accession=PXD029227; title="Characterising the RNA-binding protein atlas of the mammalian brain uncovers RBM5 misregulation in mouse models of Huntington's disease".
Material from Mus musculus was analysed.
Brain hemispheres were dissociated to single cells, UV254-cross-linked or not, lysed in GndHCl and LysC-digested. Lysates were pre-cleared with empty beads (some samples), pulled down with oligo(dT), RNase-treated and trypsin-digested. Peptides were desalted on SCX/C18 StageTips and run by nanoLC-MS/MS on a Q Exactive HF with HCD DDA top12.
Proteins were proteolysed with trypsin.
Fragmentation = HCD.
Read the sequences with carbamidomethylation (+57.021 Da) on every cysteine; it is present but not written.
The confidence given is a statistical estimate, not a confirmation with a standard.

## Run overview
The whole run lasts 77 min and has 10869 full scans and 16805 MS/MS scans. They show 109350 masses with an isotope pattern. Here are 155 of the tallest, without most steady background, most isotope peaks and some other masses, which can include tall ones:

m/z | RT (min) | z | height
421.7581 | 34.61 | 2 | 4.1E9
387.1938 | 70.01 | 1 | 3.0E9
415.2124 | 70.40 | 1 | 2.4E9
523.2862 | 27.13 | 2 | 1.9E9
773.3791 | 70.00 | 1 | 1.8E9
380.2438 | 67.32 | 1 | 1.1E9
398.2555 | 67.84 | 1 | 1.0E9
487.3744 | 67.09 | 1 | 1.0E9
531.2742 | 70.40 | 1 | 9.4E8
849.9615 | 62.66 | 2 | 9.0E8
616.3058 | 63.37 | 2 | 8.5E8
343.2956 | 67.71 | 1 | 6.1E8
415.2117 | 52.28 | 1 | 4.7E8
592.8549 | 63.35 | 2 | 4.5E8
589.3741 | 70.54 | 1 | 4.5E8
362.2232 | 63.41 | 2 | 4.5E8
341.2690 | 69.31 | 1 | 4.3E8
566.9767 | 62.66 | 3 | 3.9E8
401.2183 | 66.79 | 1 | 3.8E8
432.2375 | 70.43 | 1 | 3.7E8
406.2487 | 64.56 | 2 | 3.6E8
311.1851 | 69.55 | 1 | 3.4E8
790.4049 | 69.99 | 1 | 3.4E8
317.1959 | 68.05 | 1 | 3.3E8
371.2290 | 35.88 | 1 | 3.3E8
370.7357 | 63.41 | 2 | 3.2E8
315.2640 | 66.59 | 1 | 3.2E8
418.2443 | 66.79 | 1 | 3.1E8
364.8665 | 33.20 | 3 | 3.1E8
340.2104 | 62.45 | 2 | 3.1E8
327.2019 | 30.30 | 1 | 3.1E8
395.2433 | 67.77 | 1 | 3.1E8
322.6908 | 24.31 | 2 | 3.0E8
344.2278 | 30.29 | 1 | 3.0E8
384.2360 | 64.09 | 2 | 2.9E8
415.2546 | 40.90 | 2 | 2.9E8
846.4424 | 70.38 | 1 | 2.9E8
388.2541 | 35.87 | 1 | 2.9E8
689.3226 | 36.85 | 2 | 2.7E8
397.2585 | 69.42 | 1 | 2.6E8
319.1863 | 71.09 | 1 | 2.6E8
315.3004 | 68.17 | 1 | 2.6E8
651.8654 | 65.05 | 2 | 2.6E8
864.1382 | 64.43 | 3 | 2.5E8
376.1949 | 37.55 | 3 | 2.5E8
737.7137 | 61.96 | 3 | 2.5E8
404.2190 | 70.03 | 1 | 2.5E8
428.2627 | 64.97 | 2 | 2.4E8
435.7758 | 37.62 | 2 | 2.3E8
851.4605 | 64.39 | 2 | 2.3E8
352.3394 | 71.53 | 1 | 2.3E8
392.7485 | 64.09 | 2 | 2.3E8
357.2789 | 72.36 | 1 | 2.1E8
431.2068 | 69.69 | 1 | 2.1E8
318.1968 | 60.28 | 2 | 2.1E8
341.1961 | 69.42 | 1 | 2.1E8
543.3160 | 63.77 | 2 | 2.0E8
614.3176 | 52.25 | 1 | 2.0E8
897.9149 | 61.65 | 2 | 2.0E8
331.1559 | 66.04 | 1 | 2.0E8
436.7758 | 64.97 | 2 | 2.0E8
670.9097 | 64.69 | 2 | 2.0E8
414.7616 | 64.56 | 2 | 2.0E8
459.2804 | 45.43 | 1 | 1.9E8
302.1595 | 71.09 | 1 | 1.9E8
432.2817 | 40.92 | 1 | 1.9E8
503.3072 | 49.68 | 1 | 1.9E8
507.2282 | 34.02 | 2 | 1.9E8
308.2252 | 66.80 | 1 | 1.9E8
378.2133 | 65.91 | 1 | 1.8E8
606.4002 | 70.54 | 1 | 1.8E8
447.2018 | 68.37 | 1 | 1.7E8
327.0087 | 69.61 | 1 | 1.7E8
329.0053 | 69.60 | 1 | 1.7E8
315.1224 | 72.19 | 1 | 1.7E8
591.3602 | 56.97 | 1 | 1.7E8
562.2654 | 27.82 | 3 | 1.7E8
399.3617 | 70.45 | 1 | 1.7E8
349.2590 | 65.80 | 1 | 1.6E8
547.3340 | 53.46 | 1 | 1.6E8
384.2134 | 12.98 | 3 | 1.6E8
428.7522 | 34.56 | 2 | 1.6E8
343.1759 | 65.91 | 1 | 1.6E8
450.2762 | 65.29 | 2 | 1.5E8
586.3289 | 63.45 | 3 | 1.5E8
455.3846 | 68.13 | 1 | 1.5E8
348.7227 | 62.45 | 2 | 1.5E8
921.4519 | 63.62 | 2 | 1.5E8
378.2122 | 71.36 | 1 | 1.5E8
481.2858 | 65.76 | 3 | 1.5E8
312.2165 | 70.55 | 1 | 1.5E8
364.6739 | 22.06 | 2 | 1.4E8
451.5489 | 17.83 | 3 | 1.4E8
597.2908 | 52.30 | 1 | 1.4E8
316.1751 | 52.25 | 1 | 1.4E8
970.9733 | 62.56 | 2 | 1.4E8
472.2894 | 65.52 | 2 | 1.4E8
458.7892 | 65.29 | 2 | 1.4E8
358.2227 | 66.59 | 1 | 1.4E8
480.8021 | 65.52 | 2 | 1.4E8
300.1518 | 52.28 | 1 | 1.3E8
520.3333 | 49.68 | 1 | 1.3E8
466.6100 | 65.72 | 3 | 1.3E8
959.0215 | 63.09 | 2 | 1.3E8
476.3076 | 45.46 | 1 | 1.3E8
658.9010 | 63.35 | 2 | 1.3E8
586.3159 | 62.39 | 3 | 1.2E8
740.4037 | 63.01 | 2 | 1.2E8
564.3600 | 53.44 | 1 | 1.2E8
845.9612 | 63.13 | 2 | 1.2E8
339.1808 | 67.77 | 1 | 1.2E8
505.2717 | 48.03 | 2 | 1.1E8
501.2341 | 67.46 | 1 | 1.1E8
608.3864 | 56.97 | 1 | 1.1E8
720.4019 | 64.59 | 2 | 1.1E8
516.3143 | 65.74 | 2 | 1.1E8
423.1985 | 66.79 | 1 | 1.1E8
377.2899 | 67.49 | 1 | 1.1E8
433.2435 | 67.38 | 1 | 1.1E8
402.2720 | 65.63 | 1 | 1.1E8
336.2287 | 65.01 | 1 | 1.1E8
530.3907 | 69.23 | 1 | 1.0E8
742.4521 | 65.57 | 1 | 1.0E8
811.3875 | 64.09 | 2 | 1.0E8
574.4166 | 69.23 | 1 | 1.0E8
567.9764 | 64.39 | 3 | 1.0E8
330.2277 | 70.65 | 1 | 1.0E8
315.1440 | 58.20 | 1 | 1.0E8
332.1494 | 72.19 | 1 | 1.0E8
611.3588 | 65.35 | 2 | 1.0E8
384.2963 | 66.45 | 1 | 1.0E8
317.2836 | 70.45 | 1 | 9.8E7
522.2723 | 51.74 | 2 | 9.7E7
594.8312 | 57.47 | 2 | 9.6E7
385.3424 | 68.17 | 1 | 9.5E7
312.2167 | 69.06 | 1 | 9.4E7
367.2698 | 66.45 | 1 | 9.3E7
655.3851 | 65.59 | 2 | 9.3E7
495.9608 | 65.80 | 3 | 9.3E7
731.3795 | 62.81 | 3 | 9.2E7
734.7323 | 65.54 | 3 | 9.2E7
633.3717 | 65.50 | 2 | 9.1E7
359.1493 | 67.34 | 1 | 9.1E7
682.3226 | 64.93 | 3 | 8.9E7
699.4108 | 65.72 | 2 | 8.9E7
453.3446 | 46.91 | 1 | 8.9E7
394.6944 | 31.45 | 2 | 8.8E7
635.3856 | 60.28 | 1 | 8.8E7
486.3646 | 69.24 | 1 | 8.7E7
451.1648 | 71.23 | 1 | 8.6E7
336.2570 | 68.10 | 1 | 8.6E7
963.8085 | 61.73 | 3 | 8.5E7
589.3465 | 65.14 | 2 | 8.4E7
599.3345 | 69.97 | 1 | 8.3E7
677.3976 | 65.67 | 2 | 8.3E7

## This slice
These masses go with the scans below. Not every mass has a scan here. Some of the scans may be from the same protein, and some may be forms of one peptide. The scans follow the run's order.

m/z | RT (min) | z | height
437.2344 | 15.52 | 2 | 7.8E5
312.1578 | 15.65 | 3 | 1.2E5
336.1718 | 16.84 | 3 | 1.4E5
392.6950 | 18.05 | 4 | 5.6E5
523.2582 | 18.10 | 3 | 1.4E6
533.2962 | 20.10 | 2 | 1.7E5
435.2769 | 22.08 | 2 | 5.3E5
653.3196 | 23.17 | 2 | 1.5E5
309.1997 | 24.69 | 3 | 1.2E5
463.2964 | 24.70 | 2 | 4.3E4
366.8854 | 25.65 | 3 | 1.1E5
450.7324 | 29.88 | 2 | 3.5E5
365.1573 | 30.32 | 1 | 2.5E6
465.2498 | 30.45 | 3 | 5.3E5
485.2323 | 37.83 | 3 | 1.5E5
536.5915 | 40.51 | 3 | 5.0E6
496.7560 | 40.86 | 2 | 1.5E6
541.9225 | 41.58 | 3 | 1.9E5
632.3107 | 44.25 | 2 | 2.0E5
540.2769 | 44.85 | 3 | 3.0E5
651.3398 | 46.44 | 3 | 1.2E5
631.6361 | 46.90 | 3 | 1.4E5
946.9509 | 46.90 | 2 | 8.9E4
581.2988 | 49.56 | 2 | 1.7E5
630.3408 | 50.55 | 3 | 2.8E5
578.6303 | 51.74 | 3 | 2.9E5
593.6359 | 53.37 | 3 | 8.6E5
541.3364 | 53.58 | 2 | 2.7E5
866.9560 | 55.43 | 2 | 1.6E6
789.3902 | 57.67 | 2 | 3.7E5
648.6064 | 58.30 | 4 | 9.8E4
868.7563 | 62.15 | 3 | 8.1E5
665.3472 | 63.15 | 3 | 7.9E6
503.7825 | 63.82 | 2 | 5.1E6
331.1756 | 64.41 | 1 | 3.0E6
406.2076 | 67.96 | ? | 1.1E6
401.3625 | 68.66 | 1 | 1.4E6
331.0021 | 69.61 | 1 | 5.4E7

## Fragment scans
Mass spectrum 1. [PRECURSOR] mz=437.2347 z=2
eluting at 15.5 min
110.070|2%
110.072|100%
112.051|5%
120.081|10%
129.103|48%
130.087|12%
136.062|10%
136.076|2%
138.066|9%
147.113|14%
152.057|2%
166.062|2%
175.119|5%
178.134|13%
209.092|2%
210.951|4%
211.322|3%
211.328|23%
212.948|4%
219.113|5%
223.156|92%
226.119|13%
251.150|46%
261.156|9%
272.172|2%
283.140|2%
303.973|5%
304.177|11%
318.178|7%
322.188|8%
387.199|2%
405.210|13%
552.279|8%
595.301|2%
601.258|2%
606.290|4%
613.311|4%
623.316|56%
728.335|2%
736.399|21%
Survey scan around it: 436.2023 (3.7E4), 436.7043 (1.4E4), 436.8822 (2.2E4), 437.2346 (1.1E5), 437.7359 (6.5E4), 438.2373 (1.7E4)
Candidate: HIAFSGNK
Match confidence: 0.99
Also possible: none close
Assigned peaks: 110.072 -> Imm-H, 120.081 -> Imm-F, 129.103 -> y1-H2O, 130.087 -> y1-NH3, 147.113 -> y1, 219.113 -> internal AF, 223.156 -> a2, 251.150 -> b2, 261.156 -> y2, 304.177 -> b3-H2O, 318.178 -> y3, 322.188 -> b3, 387.199 -> y4-H2O, 405.210 -> y4, 552.279 -> y5, 595.301 -> b6-H2O, 606.290 -> y6-NH3, 613.311 -> b6, 623.316 -> y6, 736.399 -> y7

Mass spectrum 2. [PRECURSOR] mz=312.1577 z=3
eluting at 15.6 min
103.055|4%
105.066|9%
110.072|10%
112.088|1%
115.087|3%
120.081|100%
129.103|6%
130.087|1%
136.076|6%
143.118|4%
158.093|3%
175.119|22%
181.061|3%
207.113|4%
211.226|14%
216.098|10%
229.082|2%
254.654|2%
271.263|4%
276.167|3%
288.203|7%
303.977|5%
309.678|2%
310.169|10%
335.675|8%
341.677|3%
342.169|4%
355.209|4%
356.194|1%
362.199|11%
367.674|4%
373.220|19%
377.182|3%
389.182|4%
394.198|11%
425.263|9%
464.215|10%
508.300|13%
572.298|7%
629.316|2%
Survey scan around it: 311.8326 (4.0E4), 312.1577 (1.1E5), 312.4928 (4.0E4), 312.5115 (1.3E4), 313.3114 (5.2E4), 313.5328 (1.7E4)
Candidate: FSQM(+15.99)HLR
Match confidence: 0.99
Also possible: none close
Assigned peaks: 110.072 -> Imm-H, 112.088 -> Imm-R-NH3, 120.081 -> Imm-F, 158.093 -> y1-NH3, 175.119 -> y1, 207.113 -> a2, 216.098 -> internal SQ, 288.203 -> y2, 342.169 -> y5-NH3^2+, 362.199 -> y6-CH4SO^2+, 394.198 -> y6^2+, 425.263 -> y3, 508.300 -> y4-CH4SO, 572.298 -> y4

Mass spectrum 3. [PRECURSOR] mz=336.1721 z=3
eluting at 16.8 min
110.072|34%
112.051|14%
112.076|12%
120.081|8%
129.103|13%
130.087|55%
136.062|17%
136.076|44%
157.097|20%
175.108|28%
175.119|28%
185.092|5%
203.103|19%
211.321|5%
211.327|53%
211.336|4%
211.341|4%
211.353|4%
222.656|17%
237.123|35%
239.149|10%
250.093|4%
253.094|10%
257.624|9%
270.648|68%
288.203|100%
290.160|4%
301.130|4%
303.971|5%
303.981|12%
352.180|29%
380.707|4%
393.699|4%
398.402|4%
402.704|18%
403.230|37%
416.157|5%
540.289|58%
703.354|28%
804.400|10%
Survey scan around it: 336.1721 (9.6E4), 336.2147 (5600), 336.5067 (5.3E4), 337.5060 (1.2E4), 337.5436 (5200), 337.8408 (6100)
Candidate: TTTYHDLR
Match confidence: 0.99
Also possible: none close
Assigned peaks: 110.072 -> Imm-H, 136.076 -> Imm-Y, 175.108 -> a2, 175.119 -> y1, 185.092 -> b2-H2O, 203.103 -> b2, 253.094 -> internal HD, 270.648 -> y4^2+, 288.203 -> y2, 301.130 -> internal YH, 352.180 -> y5^2+, 393.699 -> y6-H2O^2+, 402.704 -> y6^2+, 403.230 -> y3, 416.157 -> internal YHD, 540.289 -> y4, 703.354 -> y5, 804.400 -> y6

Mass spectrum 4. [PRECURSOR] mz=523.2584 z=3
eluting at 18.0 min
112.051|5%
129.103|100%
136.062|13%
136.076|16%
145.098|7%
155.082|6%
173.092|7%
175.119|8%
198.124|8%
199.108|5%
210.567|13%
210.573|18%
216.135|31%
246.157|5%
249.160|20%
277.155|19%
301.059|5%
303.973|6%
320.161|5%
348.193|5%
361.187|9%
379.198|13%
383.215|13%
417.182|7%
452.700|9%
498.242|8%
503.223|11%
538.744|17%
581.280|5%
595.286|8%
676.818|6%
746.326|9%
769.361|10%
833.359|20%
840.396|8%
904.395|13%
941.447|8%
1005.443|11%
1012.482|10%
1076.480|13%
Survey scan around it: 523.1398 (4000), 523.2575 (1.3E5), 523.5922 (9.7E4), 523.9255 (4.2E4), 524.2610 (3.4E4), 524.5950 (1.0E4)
Candidate: SKYLATASTM(+15.99)DHAR
Match confidence: 0.99
Also possible: none close
Assigned peaks: 136.076 -> Imm-Y, 145.098 -> internal AT-CO, 155.082 -> internal AT-H2O, 173.092 -> internal AT, 175.119 -> y1, 198.124 -> b2-H2O, 199.108 -> b2-NH3, 216.135 -> b2, 246.157 -> y2, 249.160 -> internal YL-CO, 277.155 -> internal YL, 348.193 -> internal YLA, 361.187 -> b3-H2O, 379.198 -> b3, 383.215 -> y3, 417.182 -> y7^2+, 452.700 -> y8^2+, 498.242 -> y4, 503.223 -> y9^2+, 538.744 -> y10^2+, 581.280 -> y5-CH4SO, 595.286 -> y11^2+, 676.818 -> y12^2+, 746.326 -> y6, 769.361 -> y7-CH4SO, 833.359 -> y7, 840.396 -> y8-CH4SO, 904.395 -> y8, 941.447 -> y9-CH4SO, 1005.443 -> y9, 1012.482 -> y10-CH4SO, 1076.480 -> y10

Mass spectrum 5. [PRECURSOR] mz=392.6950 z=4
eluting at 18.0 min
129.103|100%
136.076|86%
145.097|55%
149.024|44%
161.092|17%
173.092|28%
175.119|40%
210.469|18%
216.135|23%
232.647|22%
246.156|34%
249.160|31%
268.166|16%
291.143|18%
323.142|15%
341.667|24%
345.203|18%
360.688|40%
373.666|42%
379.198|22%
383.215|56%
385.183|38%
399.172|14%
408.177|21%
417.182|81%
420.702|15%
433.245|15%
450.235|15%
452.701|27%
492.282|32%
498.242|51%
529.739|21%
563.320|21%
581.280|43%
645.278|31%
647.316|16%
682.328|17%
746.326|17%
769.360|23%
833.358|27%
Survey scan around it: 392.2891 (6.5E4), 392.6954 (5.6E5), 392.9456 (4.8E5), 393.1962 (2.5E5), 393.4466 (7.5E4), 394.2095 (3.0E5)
Same neutral mass as scan 4, in a different charge state and at about the same time. The peaks in common include scan 4's y1, y2, y3, y4, y6, y7, y7^2+ and y8^2+.
Candidate: SKYLATASTM(+15.99)DHAR
Match confidence: 0.99
Also possible: none close
Assigned peaks: 136.076 -> Imm-Y, 145.097 -> internal AT-CO, 173.092 -> internal AT, 175.119 -> y1, 216.135 -> b2, 246.156 -> y2, 291.143 -> y5-CH4SO^2+, 323.142 -> y5^2+, 341.667 -> y6-CH4SO^2+, 373.666 -> y6^2+, 379.198 -> b3, 383.215 -> y3, 385.183 -> y7-CH4SO^2+, 408.177 -> y7-H2O^2+, 417.182 -> y7^2+, 420.702 -> y8-CH4SO^2+, 452.701 -> y8^2+, 492.282 -> b4, 498.242 -> y4, 529.739 -> y10-H2O^2+, 563.320 -> b5, 581.280 -> y5-CH4SO, 645.278 -> y5, 682.328 -> y6-CH4SO, 746.326 -> y6, 769.360 -> y7-CH4SO, 833.358 -> y7

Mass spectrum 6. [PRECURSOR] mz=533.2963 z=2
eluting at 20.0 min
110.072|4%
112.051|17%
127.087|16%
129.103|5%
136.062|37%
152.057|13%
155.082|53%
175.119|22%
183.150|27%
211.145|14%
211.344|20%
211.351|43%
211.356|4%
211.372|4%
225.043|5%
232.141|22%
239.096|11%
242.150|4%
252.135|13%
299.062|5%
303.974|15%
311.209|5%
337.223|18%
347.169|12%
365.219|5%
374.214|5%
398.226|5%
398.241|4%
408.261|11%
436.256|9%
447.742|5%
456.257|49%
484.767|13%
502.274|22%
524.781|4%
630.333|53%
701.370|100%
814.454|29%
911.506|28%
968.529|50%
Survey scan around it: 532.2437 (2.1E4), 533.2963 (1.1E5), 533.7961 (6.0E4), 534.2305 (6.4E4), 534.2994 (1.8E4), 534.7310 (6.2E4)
Candidate: PGPLAQQAQR
Match confidence: 0.99
Also possible: none close
Assigned peaks: 127.087 -> a2, 155.082 -> b2, 175.119 -> y1, 183.150 -> internal PL-CO, 211.145 -> internal PL, 252.135 -> b3, 337.223 -> a4, 365.219 -> b4, 374.214 -> y3, 408.261 -> a5, 436.256 -> b5, 447.742 -> y8-NH3^2+, 456.257 -> y8^2+, 484.767 -> y9^2+, 502.274 -> y4, 524.781 -> prec-NH3^2+, 630.333 -> y5, 701.370 -> y6, 814.454 -> y7, 911.506 -> y8, 968.529 -> y9

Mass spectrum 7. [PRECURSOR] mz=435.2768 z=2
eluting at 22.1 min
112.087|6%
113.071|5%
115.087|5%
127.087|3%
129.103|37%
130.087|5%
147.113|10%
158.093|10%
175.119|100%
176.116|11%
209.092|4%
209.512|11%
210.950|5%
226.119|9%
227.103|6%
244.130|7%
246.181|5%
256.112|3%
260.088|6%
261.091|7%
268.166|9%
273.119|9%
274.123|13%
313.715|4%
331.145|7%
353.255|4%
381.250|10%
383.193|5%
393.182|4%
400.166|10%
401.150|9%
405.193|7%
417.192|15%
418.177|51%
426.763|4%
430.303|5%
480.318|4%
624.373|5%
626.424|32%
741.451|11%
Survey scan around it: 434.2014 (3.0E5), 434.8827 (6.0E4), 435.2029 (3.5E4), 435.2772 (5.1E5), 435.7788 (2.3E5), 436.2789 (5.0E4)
Candidate: KDPVAIVK
Match confidence: 0.99
Also possible: none close
Assigned peaks: 129.103 -> y1-H2O, 130.087 -> y1-NH3, 147.113 -> y1, 226.119 -> b2-H2O, 227.103 -> b2-NH3, 244.130 -> b2, 246.181 -> y2, 268.166 -> internal PVA, 313.715 -> y6^2+, 381.250 -> internal PVAI, 383.193 -> internal DPVA, 426.763 -> prec-NH3^2+, 430.303 -> y4, 480.318 -> internal PVAIV, 624.373 -> b6, 626.424 -> y6, 741.451 -> y7

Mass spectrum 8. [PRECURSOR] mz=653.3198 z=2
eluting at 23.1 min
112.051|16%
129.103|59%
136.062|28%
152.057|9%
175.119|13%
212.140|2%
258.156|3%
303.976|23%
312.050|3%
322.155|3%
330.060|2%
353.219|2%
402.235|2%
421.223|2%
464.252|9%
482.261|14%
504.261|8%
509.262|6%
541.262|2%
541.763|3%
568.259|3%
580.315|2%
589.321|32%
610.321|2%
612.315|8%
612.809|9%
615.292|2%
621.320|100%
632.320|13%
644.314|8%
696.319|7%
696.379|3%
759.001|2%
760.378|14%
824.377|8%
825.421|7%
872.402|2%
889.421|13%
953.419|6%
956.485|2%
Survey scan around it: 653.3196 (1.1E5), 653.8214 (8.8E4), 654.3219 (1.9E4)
Candidate: (-17.03)-QLKEQQM(+15.99)VM(+15.99)R
Match confidence: 0.99
Also possible: none close
Assigned peaks: 175.119 -> y1, 258.156 -> y2-CH4SO, 322.155 -> y2, 353.219 -> b3, 421.223 -> y3, 464.252 -> b4-H2O, 482.261 -> b4, 504.261 -> y4-CH4SO, 509.262 -> y8-CH4SO^2+, 541.262 -> y8^2+, 568.259 -> y4, 610.321 -> b5, 621.320 -> prec-CH4SO^2+, 632.320 -> y5-CH4SO, 644.314 -> prec-H2O^2+, 696.319 -> y5, 760.378 -> y6-CH4SO, 824.377 -> y6, 889.421 -> y7-CH4SO, 953.419 -> y7

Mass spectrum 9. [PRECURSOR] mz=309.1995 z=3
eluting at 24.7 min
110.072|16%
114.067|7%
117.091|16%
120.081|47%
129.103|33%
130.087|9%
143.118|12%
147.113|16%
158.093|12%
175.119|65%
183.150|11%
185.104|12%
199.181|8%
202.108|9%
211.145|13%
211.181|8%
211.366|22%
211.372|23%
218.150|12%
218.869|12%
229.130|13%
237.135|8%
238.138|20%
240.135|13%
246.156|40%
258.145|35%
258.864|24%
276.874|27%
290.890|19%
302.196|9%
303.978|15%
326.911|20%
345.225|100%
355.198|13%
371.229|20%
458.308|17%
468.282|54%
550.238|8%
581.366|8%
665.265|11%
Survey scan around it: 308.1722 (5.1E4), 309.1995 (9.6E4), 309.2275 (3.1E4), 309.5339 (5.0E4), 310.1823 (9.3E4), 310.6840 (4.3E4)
Candidate: KEPLIVAR
Match confidence: 0.99
Also possible: none close
Assigned peaks: 158.093 -> y1-NH3, 175.119 -> y1, 183.150 -> internal PL-CO, 211.145 -> internal PL, 229.130 -> y2-NH3, 240.135 -> b2-H2O, 246.156 -> y2, 258.145 -> b2, 345.225 -> y3, 355.198 -> b3, 458.308 -> y4, 468.282 -> b4, 581.366 -> b5

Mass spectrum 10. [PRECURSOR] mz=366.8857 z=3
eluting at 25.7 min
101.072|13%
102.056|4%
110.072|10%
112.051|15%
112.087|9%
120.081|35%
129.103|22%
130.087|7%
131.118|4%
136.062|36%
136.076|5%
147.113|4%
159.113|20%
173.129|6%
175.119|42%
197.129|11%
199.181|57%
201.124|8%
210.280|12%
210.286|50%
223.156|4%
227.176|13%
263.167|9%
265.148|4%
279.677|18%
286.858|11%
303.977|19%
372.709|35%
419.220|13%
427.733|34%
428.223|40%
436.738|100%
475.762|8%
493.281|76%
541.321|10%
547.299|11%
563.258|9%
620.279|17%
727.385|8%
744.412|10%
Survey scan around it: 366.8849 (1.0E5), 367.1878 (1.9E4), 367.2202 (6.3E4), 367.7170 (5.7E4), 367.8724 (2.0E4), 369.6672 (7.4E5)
Candidate: ILQGELGGRR
Match confidence: 0.99
Also possible: none close
Assigned peaks: 101.072 -> Imm-Q, 102.056 -> Imm-E, 112.087 -> Imm-R-NH3, 175.119 -> y1, 199.181 -> a2, 227.176 -> b2, 279.677 -> y5^2+, 372.709 -> y7^2+, 427.733 -> y8-H2O^2+, 428.223 -> y8-NH3^2+, 436.738 -> y8^2+, 493.281 -> y9^2+, 541.321 -> y5-NH3, 727.385 -> y7-NH3, 744.412 -> y7

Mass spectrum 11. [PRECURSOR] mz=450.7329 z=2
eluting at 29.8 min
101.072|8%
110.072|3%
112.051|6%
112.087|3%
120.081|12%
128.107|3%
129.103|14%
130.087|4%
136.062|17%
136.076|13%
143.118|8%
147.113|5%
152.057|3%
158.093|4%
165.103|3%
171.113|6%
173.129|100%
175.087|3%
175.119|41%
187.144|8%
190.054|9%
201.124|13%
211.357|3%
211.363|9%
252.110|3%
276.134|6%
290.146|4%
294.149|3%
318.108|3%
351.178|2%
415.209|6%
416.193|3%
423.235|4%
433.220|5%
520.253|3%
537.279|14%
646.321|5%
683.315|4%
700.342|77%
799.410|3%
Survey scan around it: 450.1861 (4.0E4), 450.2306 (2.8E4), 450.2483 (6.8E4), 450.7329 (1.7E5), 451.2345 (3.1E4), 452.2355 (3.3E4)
Candidate: TVYNTFR
Match confidence: 0.99
Also possible: none close
Assigned peaks: 112.087 -> Imm-R-NH3, 120.081 -> Imm-F, 136.076 -> Imm-Y, 158.093 -> y1-NH3, 173.129 -> a2, 175.119 -> y1, 201.124 -> b2, 423.235 -> y3, 520.253 -> y4-NH3, 537.279 -> y4, 683.315 -> y5-NH3, 700.342 -> y5, 799.410 -> y6

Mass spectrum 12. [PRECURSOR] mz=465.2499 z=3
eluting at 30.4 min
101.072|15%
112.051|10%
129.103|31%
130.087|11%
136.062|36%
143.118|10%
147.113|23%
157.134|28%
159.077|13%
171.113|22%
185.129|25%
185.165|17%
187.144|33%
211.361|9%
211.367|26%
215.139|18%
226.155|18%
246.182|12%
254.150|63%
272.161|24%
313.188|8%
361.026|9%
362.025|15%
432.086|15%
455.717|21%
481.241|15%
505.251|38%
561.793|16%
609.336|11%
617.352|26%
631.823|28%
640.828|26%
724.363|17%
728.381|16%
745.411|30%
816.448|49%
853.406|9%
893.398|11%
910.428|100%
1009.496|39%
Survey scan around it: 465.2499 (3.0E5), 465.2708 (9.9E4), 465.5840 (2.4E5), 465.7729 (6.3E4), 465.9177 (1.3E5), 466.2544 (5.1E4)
Candidate: IGTLVGEDKYGNK
Match confidence: 0.99
Also possible: none close
Assigned peaks: 129.103 -> y1-H2O, 130.087 -> y1-NH3, 143.118 -> a2, 147.113 -> y1, 159.077 -> internal GT, 171.113 -> b2, 187.144 -> internal TL-CO, 215.139 -> internal TL, 254.150 -> b3-H2O, 272.161 -> b3, 455.717 -> y8^2+, 481.241 -> y4, 505.251 -> y9^2+, 561.793 -> y10^2+, 609.336 -> y5, 631.823 -> y12-H2O^2+, 640.828 -> y12^2+, 724.363 -> y6, 853.406 -> y7, 893.398 -> y8-NH3, 910.428 -> y8, 1009.496 -> y9

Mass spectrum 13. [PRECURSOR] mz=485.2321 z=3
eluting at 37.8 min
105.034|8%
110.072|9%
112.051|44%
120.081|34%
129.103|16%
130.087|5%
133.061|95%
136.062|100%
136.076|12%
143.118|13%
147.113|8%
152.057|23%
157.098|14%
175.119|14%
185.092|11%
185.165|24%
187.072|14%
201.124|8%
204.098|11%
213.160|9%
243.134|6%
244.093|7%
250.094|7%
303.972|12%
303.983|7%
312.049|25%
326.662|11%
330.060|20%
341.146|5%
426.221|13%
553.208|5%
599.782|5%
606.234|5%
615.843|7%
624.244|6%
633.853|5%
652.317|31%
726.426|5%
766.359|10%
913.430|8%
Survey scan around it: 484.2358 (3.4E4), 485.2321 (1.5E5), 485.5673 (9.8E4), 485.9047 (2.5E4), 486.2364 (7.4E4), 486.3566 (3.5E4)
Candidate: SPAGDIFNPEHNR
Match confidence: 0.99
Also possible: none close
Assigned peaks: 110.072 -> Imm-H, 120.081 -> Imm-F, 157.098 -> a2, 175.119 -> y1, 185.092 -> b2, 244.093 -> internal AGD, 326.662 -> y5^2+, 341.146 -> internal NPE, 426.221 -> y3, 599.782 -> y10^2+, 652.317 -> y5, 766.359 -> y6, 913.430 -> y7

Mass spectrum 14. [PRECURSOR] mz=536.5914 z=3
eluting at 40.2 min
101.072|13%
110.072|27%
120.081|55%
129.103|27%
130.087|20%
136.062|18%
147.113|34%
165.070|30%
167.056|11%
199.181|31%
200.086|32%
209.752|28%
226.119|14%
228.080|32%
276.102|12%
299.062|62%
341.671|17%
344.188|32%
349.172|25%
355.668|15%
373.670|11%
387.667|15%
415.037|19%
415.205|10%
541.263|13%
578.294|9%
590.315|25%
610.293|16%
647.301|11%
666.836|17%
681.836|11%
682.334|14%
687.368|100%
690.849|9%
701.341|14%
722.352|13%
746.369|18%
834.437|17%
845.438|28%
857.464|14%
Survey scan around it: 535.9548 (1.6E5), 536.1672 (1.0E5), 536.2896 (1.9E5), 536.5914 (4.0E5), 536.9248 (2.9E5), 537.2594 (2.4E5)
Candidate: M(+15.99)QIM(+15.99)THFPGAISDK
Match confidence: 0.99
Also possible: none close
Assigned peaks: 101.072 -> Imm-Q, 110.072 -> Imm-H, 120.081 -> Imm-F, 129.103 -> y1-H2O, 130.087 -> y1-NH3, 147.113 -> y1, 226.119 -> internal PGA, 276.102 -> b2, 344.188 -> y7^2+, 349.172 -> y3, 387.667 -> b6^2+, 541.263 -> internal PGAISD, 578.294 -> y11-CH4SO^2+, 590.315 -> y6, 610.293 -> y11^2+, 666.836 -> y12^2+, 687.368 -> y7, 722.352 -> y13-NH3^2+, 834.437 -> y8

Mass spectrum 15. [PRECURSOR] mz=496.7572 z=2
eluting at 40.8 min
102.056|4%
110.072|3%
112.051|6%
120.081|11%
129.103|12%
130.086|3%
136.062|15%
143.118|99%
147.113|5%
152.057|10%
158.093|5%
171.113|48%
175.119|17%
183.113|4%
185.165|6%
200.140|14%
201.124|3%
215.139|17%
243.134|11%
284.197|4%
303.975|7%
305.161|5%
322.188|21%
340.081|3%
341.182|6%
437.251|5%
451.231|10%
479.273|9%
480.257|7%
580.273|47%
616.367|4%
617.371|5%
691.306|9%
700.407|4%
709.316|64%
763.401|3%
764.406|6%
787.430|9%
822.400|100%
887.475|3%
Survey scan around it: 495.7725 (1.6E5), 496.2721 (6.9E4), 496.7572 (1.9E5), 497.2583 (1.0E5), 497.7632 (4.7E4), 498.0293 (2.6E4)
Candidate: AVLEEEFR
Match confidence: 0.98
Also possible: none close
Assigned peaks: 102.056 -> Imm-E, 120.081 -> Imm-F, 143.118 -> a2, 158.093 -> y1-NH3, 171.113 -> b2, 175.119 -> y1, 215.139 -> internal LE-CO, 243.134 -> internal LE, 284.197 -> b3, 305.161 -> y2-NH3, 322.188 -> y2, 451.231 -> y3, 580.273 -> y4, 691.306 -> y5-H2O, 709.316 -> y5, 822.400 -> y6

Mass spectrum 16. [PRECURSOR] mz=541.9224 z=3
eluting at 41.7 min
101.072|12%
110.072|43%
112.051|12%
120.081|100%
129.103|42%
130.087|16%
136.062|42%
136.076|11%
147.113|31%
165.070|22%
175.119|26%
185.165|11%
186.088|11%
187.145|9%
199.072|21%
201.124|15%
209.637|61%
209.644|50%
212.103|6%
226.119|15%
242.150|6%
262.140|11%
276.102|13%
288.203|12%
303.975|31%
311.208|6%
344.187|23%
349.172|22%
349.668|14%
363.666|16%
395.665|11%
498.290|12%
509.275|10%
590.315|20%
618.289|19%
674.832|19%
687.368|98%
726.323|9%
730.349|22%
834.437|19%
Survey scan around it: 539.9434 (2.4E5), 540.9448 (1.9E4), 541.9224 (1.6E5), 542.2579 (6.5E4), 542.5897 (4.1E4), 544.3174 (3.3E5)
Relative to scan 14, this peptide measures about 15.99 Da heavier. Shared peaks include that scan's b2, y1, y3, y6, y7, y7^2+ and y8. Moved by the same mass, divided by the ion's charge: that scan's b6^2+ to 395.665, y11^2+ to 618.289, y12^2+ to 674.832.
Candidate: M(+15.99)QIM(+31.99)THFPGAISDK
Match confidence: 0.90
Also possible: none close
Assigned peaks: 101.072 -> Imm-Q, 110.072 -> Imm-H, 120.081 -> Imm-F, 129.103 -> y1-H2O, 130.087 -> y1-NH3, 147.113 -> y1, 201.124 -> internal IS, 212.103 -> b2-CH4SO, 226.119 -> internal PGA, 242.150 -> internal QI, 262.140 -> y2, 276.102 -> b2, 344.187 -> y7^2+, 349.172 -> y3, 395.665 -> b6^2+, 590.315 -> y6, 618.289 -> y11^2+, 674.832 -> y12^2+, 687.368 -> y7, 726.323 -> b6-CH4SO, 730.349 -> y13-NH3^2+, 834.437 -> y8

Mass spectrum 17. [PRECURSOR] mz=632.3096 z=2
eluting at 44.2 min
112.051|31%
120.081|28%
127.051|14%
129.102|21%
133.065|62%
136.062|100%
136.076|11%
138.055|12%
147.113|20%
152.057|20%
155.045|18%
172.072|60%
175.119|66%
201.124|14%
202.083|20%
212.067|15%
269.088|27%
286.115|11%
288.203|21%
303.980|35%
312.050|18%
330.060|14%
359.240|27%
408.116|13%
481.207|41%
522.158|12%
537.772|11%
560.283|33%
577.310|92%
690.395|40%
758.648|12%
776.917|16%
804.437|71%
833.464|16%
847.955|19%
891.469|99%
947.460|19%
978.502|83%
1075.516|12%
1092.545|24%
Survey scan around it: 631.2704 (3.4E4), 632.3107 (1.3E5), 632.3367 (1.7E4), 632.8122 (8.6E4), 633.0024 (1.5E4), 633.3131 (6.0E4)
Candidate: GNNSSNIW(+31.99)ALR
Match confidence: 0.90
Also possible: none close
Assigned peaks: 155.045 -> b2-NH3, 172.072 -> b2, 175.119 -> y1, 202.083 -> internal NS, 269.088 -> b3-NH3, 286.115 -> b3, 288.203 -> y2, 359.240 -> y3, 537.772 -> y9-H2O^2+, 560.283 -> y4-NH3, 577.310 -> y4, 690.395 -> y5, 804.437 -> y6, 891.469 -> y7, 978.502 -> y8, 1075.516 -> y9-NH3, 1092.545 -> y9

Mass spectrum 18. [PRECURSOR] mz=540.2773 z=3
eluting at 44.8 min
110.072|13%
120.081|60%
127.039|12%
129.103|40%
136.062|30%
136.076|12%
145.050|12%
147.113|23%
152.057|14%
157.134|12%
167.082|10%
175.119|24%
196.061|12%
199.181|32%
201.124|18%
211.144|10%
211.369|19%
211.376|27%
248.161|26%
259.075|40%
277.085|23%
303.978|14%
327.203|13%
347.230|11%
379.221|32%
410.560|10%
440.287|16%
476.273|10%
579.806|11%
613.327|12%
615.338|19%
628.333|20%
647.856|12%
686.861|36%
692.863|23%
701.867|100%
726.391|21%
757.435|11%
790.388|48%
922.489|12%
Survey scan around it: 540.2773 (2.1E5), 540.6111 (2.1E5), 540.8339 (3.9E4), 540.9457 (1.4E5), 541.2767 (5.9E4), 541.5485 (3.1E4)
Candidate: EM(+15.99)IPTKLPNSLM(+15.99)GR
Match confidence: 0.90
Also possible: none close
Assigned peaks: 175.119 -> y1, 259.075 -> b2-H2O, 277.085 -> b2, 410.560 -> y11^3+, 615.338 -> y11^2+, 726.391 -> y7-CH4SO, 790.388 -> y7

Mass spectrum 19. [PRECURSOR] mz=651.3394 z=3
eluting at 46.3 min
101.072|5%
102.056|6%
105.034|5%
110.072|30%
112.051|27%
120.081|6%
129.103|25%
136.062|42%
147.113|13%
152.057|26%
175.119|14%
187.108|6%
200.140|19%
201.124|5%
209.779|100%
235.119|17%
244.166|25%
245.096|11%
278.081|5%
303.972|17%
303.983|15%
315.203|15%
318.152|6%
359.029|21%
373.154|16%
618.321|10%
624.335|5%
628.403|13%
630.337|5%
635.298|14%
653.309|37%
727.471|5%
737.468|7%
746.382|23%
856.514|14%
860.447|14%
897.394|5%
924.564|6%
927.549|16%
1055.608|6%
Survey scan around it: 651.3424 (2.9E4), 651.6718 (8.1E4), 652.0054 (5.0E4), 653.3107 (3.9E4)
Candidate: HPALSM(+15.99)PM(+15.99)QAEVTLVAPK
Match confidence: 0.99
Also possible: none close
Assigned peaks: 101.072 -> Imm-Q, 102.056 -> Imm-E, 110.072 -> Imm-H, 129.103 -> y1-H2O, 147.113 -> y1, 235.119 -> b2, 244.166 -> y2, 315.203 -> y3, 318.152 -> b6-H2O^2+, 373.154 -> internal PM(+15.99)Q, 628.403 -> y6, 635.298 -> b6-H2O, 653.309 -> b6, 727.471 -> y7, 856.514 -> y8, 897.394 -> b8, 927.549 -> y9, 1055.608 -> y10

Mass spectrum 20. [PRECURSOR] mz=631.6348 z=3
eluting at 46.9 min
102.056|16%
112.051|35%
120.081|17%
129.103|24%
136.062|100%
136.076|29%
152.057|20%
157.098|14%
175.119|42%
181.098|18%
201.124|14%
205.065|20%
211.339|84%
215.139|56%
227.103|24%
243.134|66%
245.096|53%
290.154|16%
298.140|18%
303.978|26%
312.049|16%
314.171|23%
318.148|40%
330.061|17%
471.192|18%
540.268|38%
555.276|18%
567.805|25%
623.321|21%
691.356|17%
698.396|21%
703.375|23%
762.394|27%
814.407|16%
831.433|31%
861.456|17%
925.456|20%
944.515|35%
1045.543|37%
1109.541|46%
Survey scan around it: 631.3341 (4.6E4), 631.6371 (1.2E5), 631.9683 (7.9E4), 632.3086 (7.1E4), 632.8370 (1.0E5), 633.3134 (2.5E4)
Candidate: LEAPEPM(+15.99)PSYAQM(+15.99)LQR
Match confidence: 0.99
Also possible: none close
Assigned peaks: 102.056 -> Imm-E, 136.076 -> Imm-Y, 175.119 -> y1, 215.139 -> a2, 243.134 -> b2, 298.140 -> internal EAP, 314.171 -> b3, 471.192 -> internal PEPM(+15.99), 540.268 -> b5, 555.276 -> y9^2+, 691.356 -> y5, 698.396 -> y6-CH4SO, 762.394 -> y6, 861.456 -> y7-CH4SO, 925.456 -> y7, 1045.543 -> y9-CH4SO, 1109.541 -> y9

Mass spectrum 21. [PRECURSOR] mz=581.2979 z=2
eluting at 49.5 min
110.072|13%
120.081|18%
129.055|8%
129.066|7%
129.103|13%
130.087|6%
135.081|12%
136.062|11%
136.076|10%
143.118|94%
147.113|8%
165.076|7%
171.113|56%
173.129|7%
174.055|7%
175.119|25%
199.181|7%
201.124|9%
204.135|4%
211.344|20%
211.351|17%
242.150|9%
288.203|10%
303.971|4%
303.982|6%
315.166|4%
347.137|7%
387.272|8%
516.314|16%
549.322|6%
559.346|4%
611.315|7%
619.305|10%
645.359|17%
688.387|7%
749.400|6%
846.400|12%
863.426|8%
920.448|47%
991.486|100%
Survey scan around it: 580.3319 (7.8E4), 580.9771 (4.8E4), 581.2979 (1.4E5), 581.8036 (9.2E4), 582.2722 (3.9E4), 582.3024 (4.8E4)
Candidate: AVAGW(+31.99)EEVLR
Match confidence: 0.90
Also possible: none close
Assigned peaks: 129.066 -> internal AG, 143.118 -> a2, 171.113 -> b2, 175.119 -> y1, 242.150 -> b3, 288.203 -> y2, 347.137 -> internal AGW(+31.99), 387.272 -> y3, 516.314 -> y4, 645.359 -> y5, 846.400 -> y6-NH3, 863.426 -> y6, 920.448 -> y7, 991.486 -> y8

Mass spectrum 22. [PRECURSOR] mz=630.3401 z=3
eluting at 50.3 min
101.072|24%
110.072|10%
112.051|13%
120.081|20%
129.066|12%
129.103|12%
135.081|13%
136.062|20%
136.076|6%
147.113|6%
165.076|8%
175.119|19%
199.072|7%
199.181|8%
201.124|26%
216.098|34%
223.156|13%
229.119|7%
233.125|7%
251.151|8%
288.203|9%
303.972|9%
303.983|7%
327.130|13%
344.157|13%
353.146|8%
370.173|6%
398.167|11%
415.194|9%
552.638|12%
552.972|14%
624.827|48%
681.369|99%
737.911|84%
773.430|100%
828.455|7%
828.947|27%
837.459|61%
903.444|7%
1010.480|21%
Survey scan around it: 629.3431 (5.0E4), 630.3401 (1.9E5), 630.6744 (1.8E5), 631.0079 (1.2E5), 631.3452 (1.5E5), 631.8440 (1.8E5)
Candidate: TNQAILSQLYQSPNRR
Match confidence: 0.90
Also possible: none close
Assigned peaks: 101.072 -> Imm-Q, 136.076 -> Imm-Y, 175.119 -> y1, 199.072 -> b2-NH3, 201.124 -> internal LS, 216.098 -> b2, 327.130 -> b3-NH3, 344.157 -> b3, 398.167 -> b4-NH3, 415.194 -> b4, 624.827 -> y10^2+, 681.369 -> y11^2+, 737.911 -> y12^2+, 773.430 -> y13^2+, 828.455 -> y14-H2O^2+, 828.947 -> y14-NH3^2+, 837.459 -> y14^2+, 903.444 -> y7-NH3

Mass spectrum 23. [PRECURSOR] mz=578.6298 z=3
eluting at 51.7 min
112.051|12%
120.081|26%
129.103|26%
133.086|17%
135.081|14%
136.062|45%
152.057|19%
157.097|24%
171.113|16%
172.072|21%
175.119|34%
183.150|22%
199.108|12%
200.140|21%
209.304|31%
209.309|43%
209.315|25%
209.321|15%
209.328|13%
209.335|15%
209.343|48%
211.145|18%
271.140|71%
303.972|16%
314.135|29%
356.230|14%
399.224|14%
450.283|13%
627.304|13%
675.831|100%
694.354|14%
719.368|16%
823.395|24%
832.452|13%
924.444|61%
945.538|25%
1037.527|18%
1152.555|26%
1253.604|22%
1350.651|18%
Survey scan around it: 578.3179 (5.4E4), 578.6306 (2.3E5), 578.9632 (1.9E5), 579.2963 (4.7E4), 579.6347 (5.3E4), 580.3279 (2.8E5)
Candidate: VGNLPTDITEEDFKR
Match confidence: 0.99
Also possible: none close
Assigned peaks: 120.081 -> Imm-F, 129.103 -> a2, 157.097 -> b2, 171.113 -> internal PT-CO, 172.072 -> internal GN, 175.119 -> y1, 183.150 -> internal LP-CO, 199.108 -> internal PT, 211.145 -> internal LP, 271.140 -> b3, 314.135 -> internal PTD, 450.283 -> y3, 627.304 -> y10^2+, 675.831 -> y11^2+, 694.354 -> y5, 823.395 -> y6, 924.444 -> y7, 1037.527 -> y8, 1152.555 -> y9, 1253.604 -> y10, 1350.651 -> y11

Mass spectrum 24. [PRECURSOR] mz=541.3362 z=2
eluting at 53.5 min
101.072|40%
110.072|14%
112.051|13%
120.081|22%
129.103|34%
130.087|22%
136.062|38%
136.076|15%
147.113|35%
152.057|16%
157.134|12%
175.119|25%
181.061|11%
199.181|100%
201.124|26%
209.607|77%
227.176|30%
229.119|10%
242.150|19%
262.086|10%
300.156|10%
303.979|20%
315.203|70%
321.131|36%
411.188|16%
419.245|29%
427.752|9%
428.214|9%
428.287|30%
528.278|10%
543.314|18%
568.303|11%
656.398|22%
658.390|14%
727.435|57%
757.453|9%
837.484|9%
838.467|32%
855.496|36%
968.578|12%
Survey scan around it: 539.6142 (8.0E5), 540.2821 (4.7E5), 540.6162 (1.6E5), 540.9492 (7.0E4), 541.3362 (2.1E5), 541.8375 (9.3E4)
Candidate: ILQALDLPAK
Match confidence: 0.99
Also possible: none close
Assigned peaks: 101.072 -> Imm-Q, 129.103 -> y1-H2O, 130.087 -> y1-NH3, 147.113 -> y1, 199.181 -> a2, 201.124 -> y2-NH3, 227.176 -> b2, 229.119 -> internal LD, 242.150 -> internal LQ, 300.156 -> internal ALD, 315.203 -> y3, 419.245 -> y8-H2O^2+, 428.214 -> internal QALD, 428.287 -> y4, 543.314 -> y5, 656.398 -> y6, 727.435 -> y7, 837.484 -> y8-H2O, 838.467 -> y8-NH3, 855.496 -> y8, 968.578 -> y9

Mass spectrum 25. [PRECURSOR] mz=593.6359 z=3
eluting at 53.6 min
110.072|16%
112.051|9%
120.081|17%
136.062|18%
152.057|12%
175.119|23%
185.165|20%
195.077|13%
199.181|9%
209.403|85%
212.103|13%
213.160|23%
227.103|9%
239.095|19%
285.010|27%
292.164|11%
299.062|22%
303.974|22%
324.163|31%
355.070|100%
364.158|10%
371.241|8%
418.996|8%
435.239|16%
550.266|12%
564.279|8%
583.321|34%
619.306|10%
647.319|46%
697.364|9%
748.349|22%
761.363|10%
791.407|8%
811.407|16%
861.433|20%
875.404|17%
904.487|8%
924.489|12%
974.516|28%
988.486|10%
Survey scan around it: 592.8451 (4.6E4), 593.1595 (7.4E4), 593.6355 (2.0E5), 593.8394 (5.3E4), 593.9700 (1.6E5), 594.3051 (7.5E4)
Candidate: NPEISHLLNNPDIM(+15.99)R
Match confidence: 0.99
Also possible: none close
Assigned peaks: 110.072 -> Imm-H, 175.119 -> y1, 195.077 -> b2-NH3, 212.103 -> b2, 292.164 -> y5-CH4SO^2+, 324.163 -> y5^2+, 371.241 -> y3-CH4SO, 435.239 -> y3, 550.266 -> y4, 564.279 -> internal PEISH, 583.321 -> y5-CH4SO, 647.319 -> y5, 697.364 -> y6-CH4SO, 761.363 -> y6, 791.407 -> b7, 811.407 -> y7-CH4SO, 875.404 -> y7, 904.487 -> b8, 924.489 -> y8-CH4SO, 988.486 -> y8

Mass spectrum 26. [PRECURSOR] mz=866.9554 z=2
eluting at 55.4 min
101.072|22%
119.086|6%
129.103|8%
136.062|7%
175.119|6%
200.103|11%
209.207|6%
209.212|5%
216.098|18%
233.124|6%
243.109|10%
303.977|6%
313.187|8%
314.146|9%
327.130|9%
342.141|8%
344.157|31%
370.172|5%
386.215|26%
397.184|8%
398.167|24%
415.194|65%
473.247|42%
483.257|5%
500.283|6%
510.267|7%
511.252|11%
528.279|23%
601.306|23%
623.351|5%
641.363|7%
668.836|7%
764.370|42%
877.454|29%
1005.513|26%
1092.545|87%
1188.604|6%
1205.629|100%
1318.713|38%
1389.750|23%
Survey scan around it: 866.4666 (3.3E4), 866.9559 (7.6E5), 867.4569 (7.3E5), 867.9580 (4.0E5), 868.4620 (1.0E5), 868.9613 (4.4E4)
Against scan 22, the neutral mass is about 156.10 Da lighter. Shared peaks include scan 22's b2, b3, b4 and y1.
Candidate: TNQAILSQLYQSPNR
Match confidence: 0.99
Also possible: none close
Assigned peaks: 101.072 -> Imm-Q, 175.119 -> y1, 200.103 -> internal QA, 216.098 -> b2, 243.109 -> internal NQ, 313.187 -> internal QAI, 314.146 -> internal NQA, 327.130 -> b3-NH3, 344.157 -> b3, 386.215 -> y3, 397.184 -> b4-H2O, 398.167 -> b4-NH3, 415.194 -> b4, 473.247 -> y4, 500.283 -> a5, 510.267 -> b5-H2O, 511.252 -> b5-NH3, 528.279 -> b5, 601.306 -> y5, 623.351 -> b6-H2O, 641.363 -> b6, 764.370 -> y6, 877.454 -> y7, 1005.513 -> y8, 1092.545 -> y9, 1188.604 -> y10-NH3, 1205.629 -> y10, 1318.713 -> y11, 1389.750 -> y12

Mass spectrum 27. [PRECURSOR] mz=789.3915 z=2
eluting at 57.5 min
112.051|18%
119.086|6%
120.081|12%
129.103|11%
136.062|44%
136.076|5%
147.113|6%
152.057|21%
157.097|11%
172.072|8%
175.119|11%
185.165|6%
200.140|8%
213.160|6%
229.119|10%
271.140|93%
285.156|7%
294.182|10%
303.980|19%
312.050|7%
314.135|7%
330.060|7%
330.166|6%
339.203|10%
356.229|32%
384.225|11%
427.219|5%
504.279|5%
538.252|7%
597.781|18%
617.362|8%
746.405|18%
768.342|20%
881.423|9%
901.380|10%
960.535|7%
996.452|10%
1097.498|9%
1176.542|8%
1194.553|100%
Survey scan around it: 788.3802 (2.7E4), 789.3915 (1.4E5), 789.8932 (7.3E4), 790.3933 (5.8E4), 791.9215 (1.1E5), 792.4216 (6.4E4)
Relative to scan 23, the neutral mass is about 156.10 Da lighter. The peaks in common include that scan's b2 and b3. Shifted by that mass: scan 23's y3 to 294.182 (y2 here), y5 to 538.252 (y4 here), y7 to 768.342 (y6 here), y8 to 881.423 (y7 here), y9 to 996.452 (y8 here).
Candidate: VGNLPTDITEEDFK
Match confidence: 0.99
Also possible: none close
Assigned peaks: 120.081 -> Imm-F, 129.103 -> a2, 147.113 -> y1, 157.097 -> b2, 172.072 -> internal GN, 229.119 -> internal DI, 271.140 -> b3, 285.156 -> internal GNL, 294.182 -> y2, 314.135 -> internal PTD, 330.166 -> internal TDI, 356.229 -> a4, 384.225 -> b4, 427.219 -> internal LPTD, 538.252 -> y4, 597.781 -> y10^2+, 768.342 -> y6, 881.423 -> y7, 996.452 -> y8, 1097.498 -> y9, 1176.542 -> y10-H2O, 1194.553 -> y10

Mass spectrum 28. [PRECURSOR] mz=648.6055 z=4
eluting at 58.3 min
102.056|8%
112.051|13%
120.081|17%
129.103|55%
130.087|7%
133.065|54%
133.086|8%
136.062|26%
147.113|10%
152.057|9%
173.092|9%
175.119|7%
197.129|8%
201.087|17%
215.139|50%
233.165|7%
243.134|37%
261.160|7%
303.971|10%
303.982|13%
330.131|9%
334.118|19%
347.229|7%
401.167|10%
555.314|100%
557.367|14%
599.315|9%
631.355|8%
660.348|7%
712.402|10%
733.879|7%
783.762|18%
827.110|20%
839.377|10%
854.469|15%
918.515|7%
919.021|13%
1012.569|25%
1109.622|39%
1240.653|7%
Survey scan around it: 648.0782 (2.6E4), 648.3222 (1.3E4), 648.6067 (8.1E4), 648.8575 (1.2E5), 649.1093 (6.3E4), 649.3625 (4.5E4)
Candidate: IEAEEAIKGLN(+0.98)GQKPPGATEPITVK
Match confidence: 0.75
Also possible: IEAEEAIKGLNGQ(+0.98)KPPGATEPITVK 0.15
Assigned peaks, assuming the first: 102.056 -> Imm-E, 129.103 -> y1-H2O, 130.087 -> y1-NH3, 147.113 -> y1, 173.092 -> internal AT, 201.087 -> internal EA, 215.139 -> a2, 243.134 -> b2, 330.131 -> internal EAE, 347.229 -> y3, 401.167 -> internal AEEA, 555.314 -> y11^2+, 557.367 -> y5, 783.762 -> y23^3+, 854.469 -> y17^2+, 918.515 -> y18^2+, 919.021 -> y18^2+ M+1, 1012.569 -> y10, 1109.622 -> y11

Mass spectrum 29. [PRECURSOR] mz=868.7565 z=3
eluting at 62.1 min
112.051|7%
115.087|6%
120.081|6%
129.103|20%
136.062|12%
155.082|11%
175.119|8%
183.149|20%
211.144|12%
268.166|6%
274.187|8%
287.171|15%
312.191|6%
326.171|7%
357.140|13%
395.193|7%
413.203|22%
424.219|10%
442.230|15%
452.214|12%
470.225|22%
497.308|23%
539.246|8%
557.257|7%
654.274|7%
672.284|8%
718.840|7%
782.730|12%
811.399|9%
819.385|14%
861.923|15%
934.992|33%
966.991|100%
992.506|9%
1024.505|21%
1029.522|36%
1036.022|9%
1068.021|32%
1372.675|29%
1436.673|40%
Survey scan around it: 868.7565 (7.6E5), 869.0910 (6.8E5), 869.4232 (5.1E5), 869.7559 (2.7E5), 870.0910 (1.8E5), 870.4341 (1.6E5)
Candidate: DSGPLSDPITGKPYM(+15.99)PLSEAEEVR
Match confidence: 0.90
Also possible: none close
Assigned peaks: 155.082 -> internal GP, 175.119 -> y1, 183.149 -> internal PL-CO, 211.144 -> internal PL, 268.166 -> internal GPL, 274.187 -> y2, 287.171 -> internal TGK, 312.191 -> internal PIT, 326.171 -> internal DPI, 357.140 -> b4, 413.203 -> internal PLSD, 442.230 -> a5, 452.214 -> b5-H2O, 470.225 -> b5, 497.308 -> internal PITGK, 539.246 -> b6-H2O, 557.257 -> b6, 654.274 -> b7-H2O, 672.284 -> b7, 718.840 -> y12^2+, 811.399 -> y14^2+, 819.385 -> y7, 861.923 -> y15^2+, 934.992 -> y17-CH4SO^2+, 966.991 -> y17^2+, 992.506 -> y18-CH4SO^2+, 1024.505 -> y18^2+, 1029.522 -> y9, 1036.022 -> y19-CH4SO^2+, 1068.021 -> y19^2+, 1372.675 -> y12-CH4SO, 1436.673 -> y12

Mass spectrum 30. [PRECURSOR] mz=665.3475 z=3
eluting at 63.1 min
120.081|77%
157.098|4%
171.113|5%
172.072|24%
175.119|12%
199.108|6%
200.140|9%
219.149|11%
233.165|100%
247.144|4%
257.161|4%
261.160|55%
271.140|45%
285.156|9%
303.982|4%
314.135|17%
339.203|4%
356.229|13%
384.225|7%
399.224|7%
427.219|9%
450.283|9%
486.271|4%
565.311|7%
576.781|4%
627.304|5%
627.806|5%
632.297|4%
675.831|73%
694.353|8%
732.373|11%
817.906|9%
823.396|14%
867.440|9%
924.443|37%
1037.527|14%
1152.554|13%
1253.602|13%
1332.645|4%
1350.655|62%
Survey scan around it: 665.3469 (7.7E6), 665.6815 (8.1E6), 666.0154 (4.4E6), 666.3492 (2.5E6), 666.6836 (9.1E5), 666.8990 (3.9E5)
Relative to scan 23, this peptide measures about 260.15 Da heavier. Shared peaks include that scan's y6, y7, y8, y9, y10, y10^2+, y11 and y11^2+.
Candidate: LFVGNLPTDITEEDFKR
Match confidence: 0.99
Also possible: none close
Assigned peaks: 120.081 -> Imm-F, 157.098 -> internal VG, 171.113 -> internal PT-CO, 172.072 -> internal GN, 175.119 -> y1, 199.108 -> internal PT, 219.149 -> internal FV-CO, 233.165 -> a2, 247.144 -> internal FV, 261.160 -> b2, 271.140 -> internal VGN, 285.156 -> internal GNL, 314.135 -> internal PTD, 384.225 -> internal VGNL, 427.219 -> internal LPTD, 450.283 -> y3, 565.311 -> y4, 576.781 -> y9^2+, 627.304 -> y10^2+, 627.806 -> y10^2+ M+1, 675.831 -> y11^2+, 694.353 -> y5, 732.373 -> y12^2+, 817.906 -> y14^2+, 823.396 -> y6, 867.440 -> y15^2+, 924.443 -> y7, 1037.527 -> y8, 1152.554 -> y9, 1253.602 -> y10, 1332.645 -> y11-H2O, 1350.655 -> y11

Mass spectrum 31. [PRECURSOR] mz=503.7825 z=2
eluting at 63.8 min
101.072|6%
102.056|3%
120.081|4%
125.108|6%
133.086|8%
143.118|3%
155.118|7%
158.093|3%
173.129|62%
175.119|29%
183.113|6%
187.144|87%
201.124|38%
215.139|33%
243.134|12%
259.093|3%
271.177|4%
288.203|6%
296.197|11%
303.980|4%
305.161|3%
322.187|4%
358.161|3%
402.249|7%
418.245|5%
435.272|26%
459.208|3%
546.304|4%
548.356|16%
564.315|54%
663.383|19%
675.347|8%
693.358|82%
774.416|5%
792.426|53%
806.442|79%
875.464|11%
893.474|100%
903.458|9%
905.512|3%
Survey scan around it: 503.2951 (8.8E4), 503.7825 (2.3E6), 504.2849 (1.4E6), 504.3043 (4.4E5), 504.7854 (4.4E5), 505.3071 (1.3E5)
Candidate: TLEDILFR
Match confidence: 0.99
Also possible: none close
Assigned peaks: 102.056 -> Imm-E, 120.081 -> Imm-F, 158.093 -> y1-NH3, 175.119 -> y1, 187.144 -> a2, 215.139 -> b2, 305.161 -> y2-NH3, 322.187 -> y2, 358.161 -> internal LED, 418.245 -> y3-NH3, 435.272 -> y3, 459.208 -> b4, 548.356 -> y4, 663.383 -> y5, 774.416 -> y6-H2O, 792.426 -> y6, 905.512 -> y7
Probable co-eluting peptide: LSLEEFIR (2+), giving 201.124 -> b2, 288.203 -> y2, 564.315 -> y4, 693.358 -> y5, 806.442 -> y6, 893.474 -> y7

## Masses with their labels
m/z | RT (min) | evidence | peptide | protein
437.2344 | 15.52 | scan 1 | HIAFSGNK | Mrpl13
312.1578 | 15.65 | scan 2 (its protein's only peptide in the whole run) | FSQM(+15.99)HLR | Dgkz (rests on one peptide)
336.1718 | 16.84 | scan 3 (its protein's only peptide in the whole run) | TTTYHDLR | Spen (rests on one peptide)
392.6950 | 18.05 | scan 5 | SKYLATASTM(+15.99)DHAR | Mbp (or a close relative)
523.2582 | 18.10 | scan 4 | SKYLATASTM(+15.99)DHAR | Mbp (or a close relative)
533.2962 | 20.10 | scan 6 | PGPLAQQAQR | Elavl2
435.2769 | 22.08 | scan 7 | KDPVAIVK | Mrpl13
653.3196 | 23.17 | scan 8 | (-17.03)-QLKEQQM(+15.99)VM(+15.99)R | Sec61a1 (or a close relative)
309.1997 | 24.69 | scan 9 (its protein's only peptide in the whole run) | KEPLIVAR | Cars2 (rests on one peptide)
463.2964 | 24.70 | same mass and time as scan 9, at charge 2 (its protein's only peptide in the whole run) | KEPLIVAR | Cars2 (rests on one peptide)
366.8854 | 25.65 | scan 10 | ILQGELGGRR | Sptbn4
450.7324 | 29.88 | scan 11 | TVYNTFR | Rbfox1
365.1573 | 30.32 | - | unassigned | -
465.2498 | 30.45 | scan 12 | IGTLVGEDKYGNK | Ndufa12
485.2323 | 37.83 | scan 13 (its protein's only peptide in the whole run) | SPAGDIFNPEHNR | Plch2 (rests on one peptide)
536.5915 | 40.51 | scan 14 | M(+15.99)QIM(+15.99)THFPGAISDK | Bdh1
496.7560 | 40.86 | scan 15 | AVLEEEFR | Rogdi
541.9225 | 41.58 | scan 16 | M(+15.99)QIM(+31.99)THFPGAISDK | Bdh1
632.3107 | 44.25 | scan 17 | GNNSSNIW(+31.99)ALR | Add2
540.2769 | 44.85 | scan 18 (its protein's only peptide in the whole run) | EM(+15.99)IPTKLPNSLM(+15.99)GR | Ilvbl (rests on one peptide)
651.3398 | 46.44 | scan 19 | HPALSM(+15.99)PM(+15.99)QAEVTLVAPK | Igsf21
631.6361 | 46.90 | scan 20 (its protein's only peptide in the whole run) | LEAPEPM(+15.99)PSYAQM(+15.99)LQR | Cers1 (rests on one peptide)
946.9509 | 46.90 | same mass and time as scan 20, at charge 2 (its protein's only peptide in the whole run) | LEAPEPM(+15.99)PSYAQM(+15.99)LQR | Cers1 (rests on one peptide)
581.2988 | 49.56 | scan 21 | AVAGW(+31.99)EEVLR | Dhx30
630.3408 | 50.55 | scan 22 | TNQAILSQLYQSPNRR | Elavl2
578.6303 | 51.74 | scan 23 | VGNLPTDITEEDFKR | Pspc1
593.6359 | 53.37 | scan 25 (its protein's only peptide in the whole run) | NPEISHLLNNPDIM(+15.99)R | Ubqln2 (rests on one peptide)
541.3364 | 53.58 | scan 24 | ILQALDLPAK | Syt3
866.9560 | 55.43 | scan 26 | TNQAILSQLYQSPNR | Elavl2
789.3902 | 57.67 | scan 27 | VGNLPTDITEEDFK | Pspc1
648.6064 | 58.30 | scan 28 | IEAEEAIKGLN(+0.98)GQKPPGATEPITVK (site uncertain) | Elavl2
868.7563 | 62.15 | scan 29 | DSGPLSDPITGKPYM(+15.99)PLSEAEEVR | Dhx30
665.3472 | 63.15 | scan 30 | LFVGNLPTDITEEDFKR | Pspc1
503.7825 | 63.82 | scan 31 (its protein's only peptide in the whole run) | TLEDILFR | Fgg (rests on one peptide)
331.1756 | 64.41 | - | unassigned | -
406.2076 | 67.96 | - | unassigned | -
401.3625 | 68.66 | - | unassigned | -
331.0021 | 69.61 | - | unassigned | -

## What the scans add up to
- Scans 1 and 7: 2 peptides of Large ribosomal subunit protein uL13m (Mrpl13, Q9D1P0). These scans cover residues 64-71 and 98-105 of its 178 residues.
- Scans 6, 22, 26 and 28: 4 peptides of ELAV-like protein 2 (Elavl2, Q60899). These scans cover residues 177-201, 210-225 and 227-236 of its 360 residues.
- Scans 21 and 29: 2 peptides of ATP-dependent RNA helicase DHX30 (Dhx30, Q99PU8). These scans cover residues 412-435 and 965-974 of its 1217 residues.
- Scans 23, 27 and 30: 3 peptides of Paraspeckle component 1 (Pspc1, Q8R326). These scans cover residues 83-99 of its 523 residues.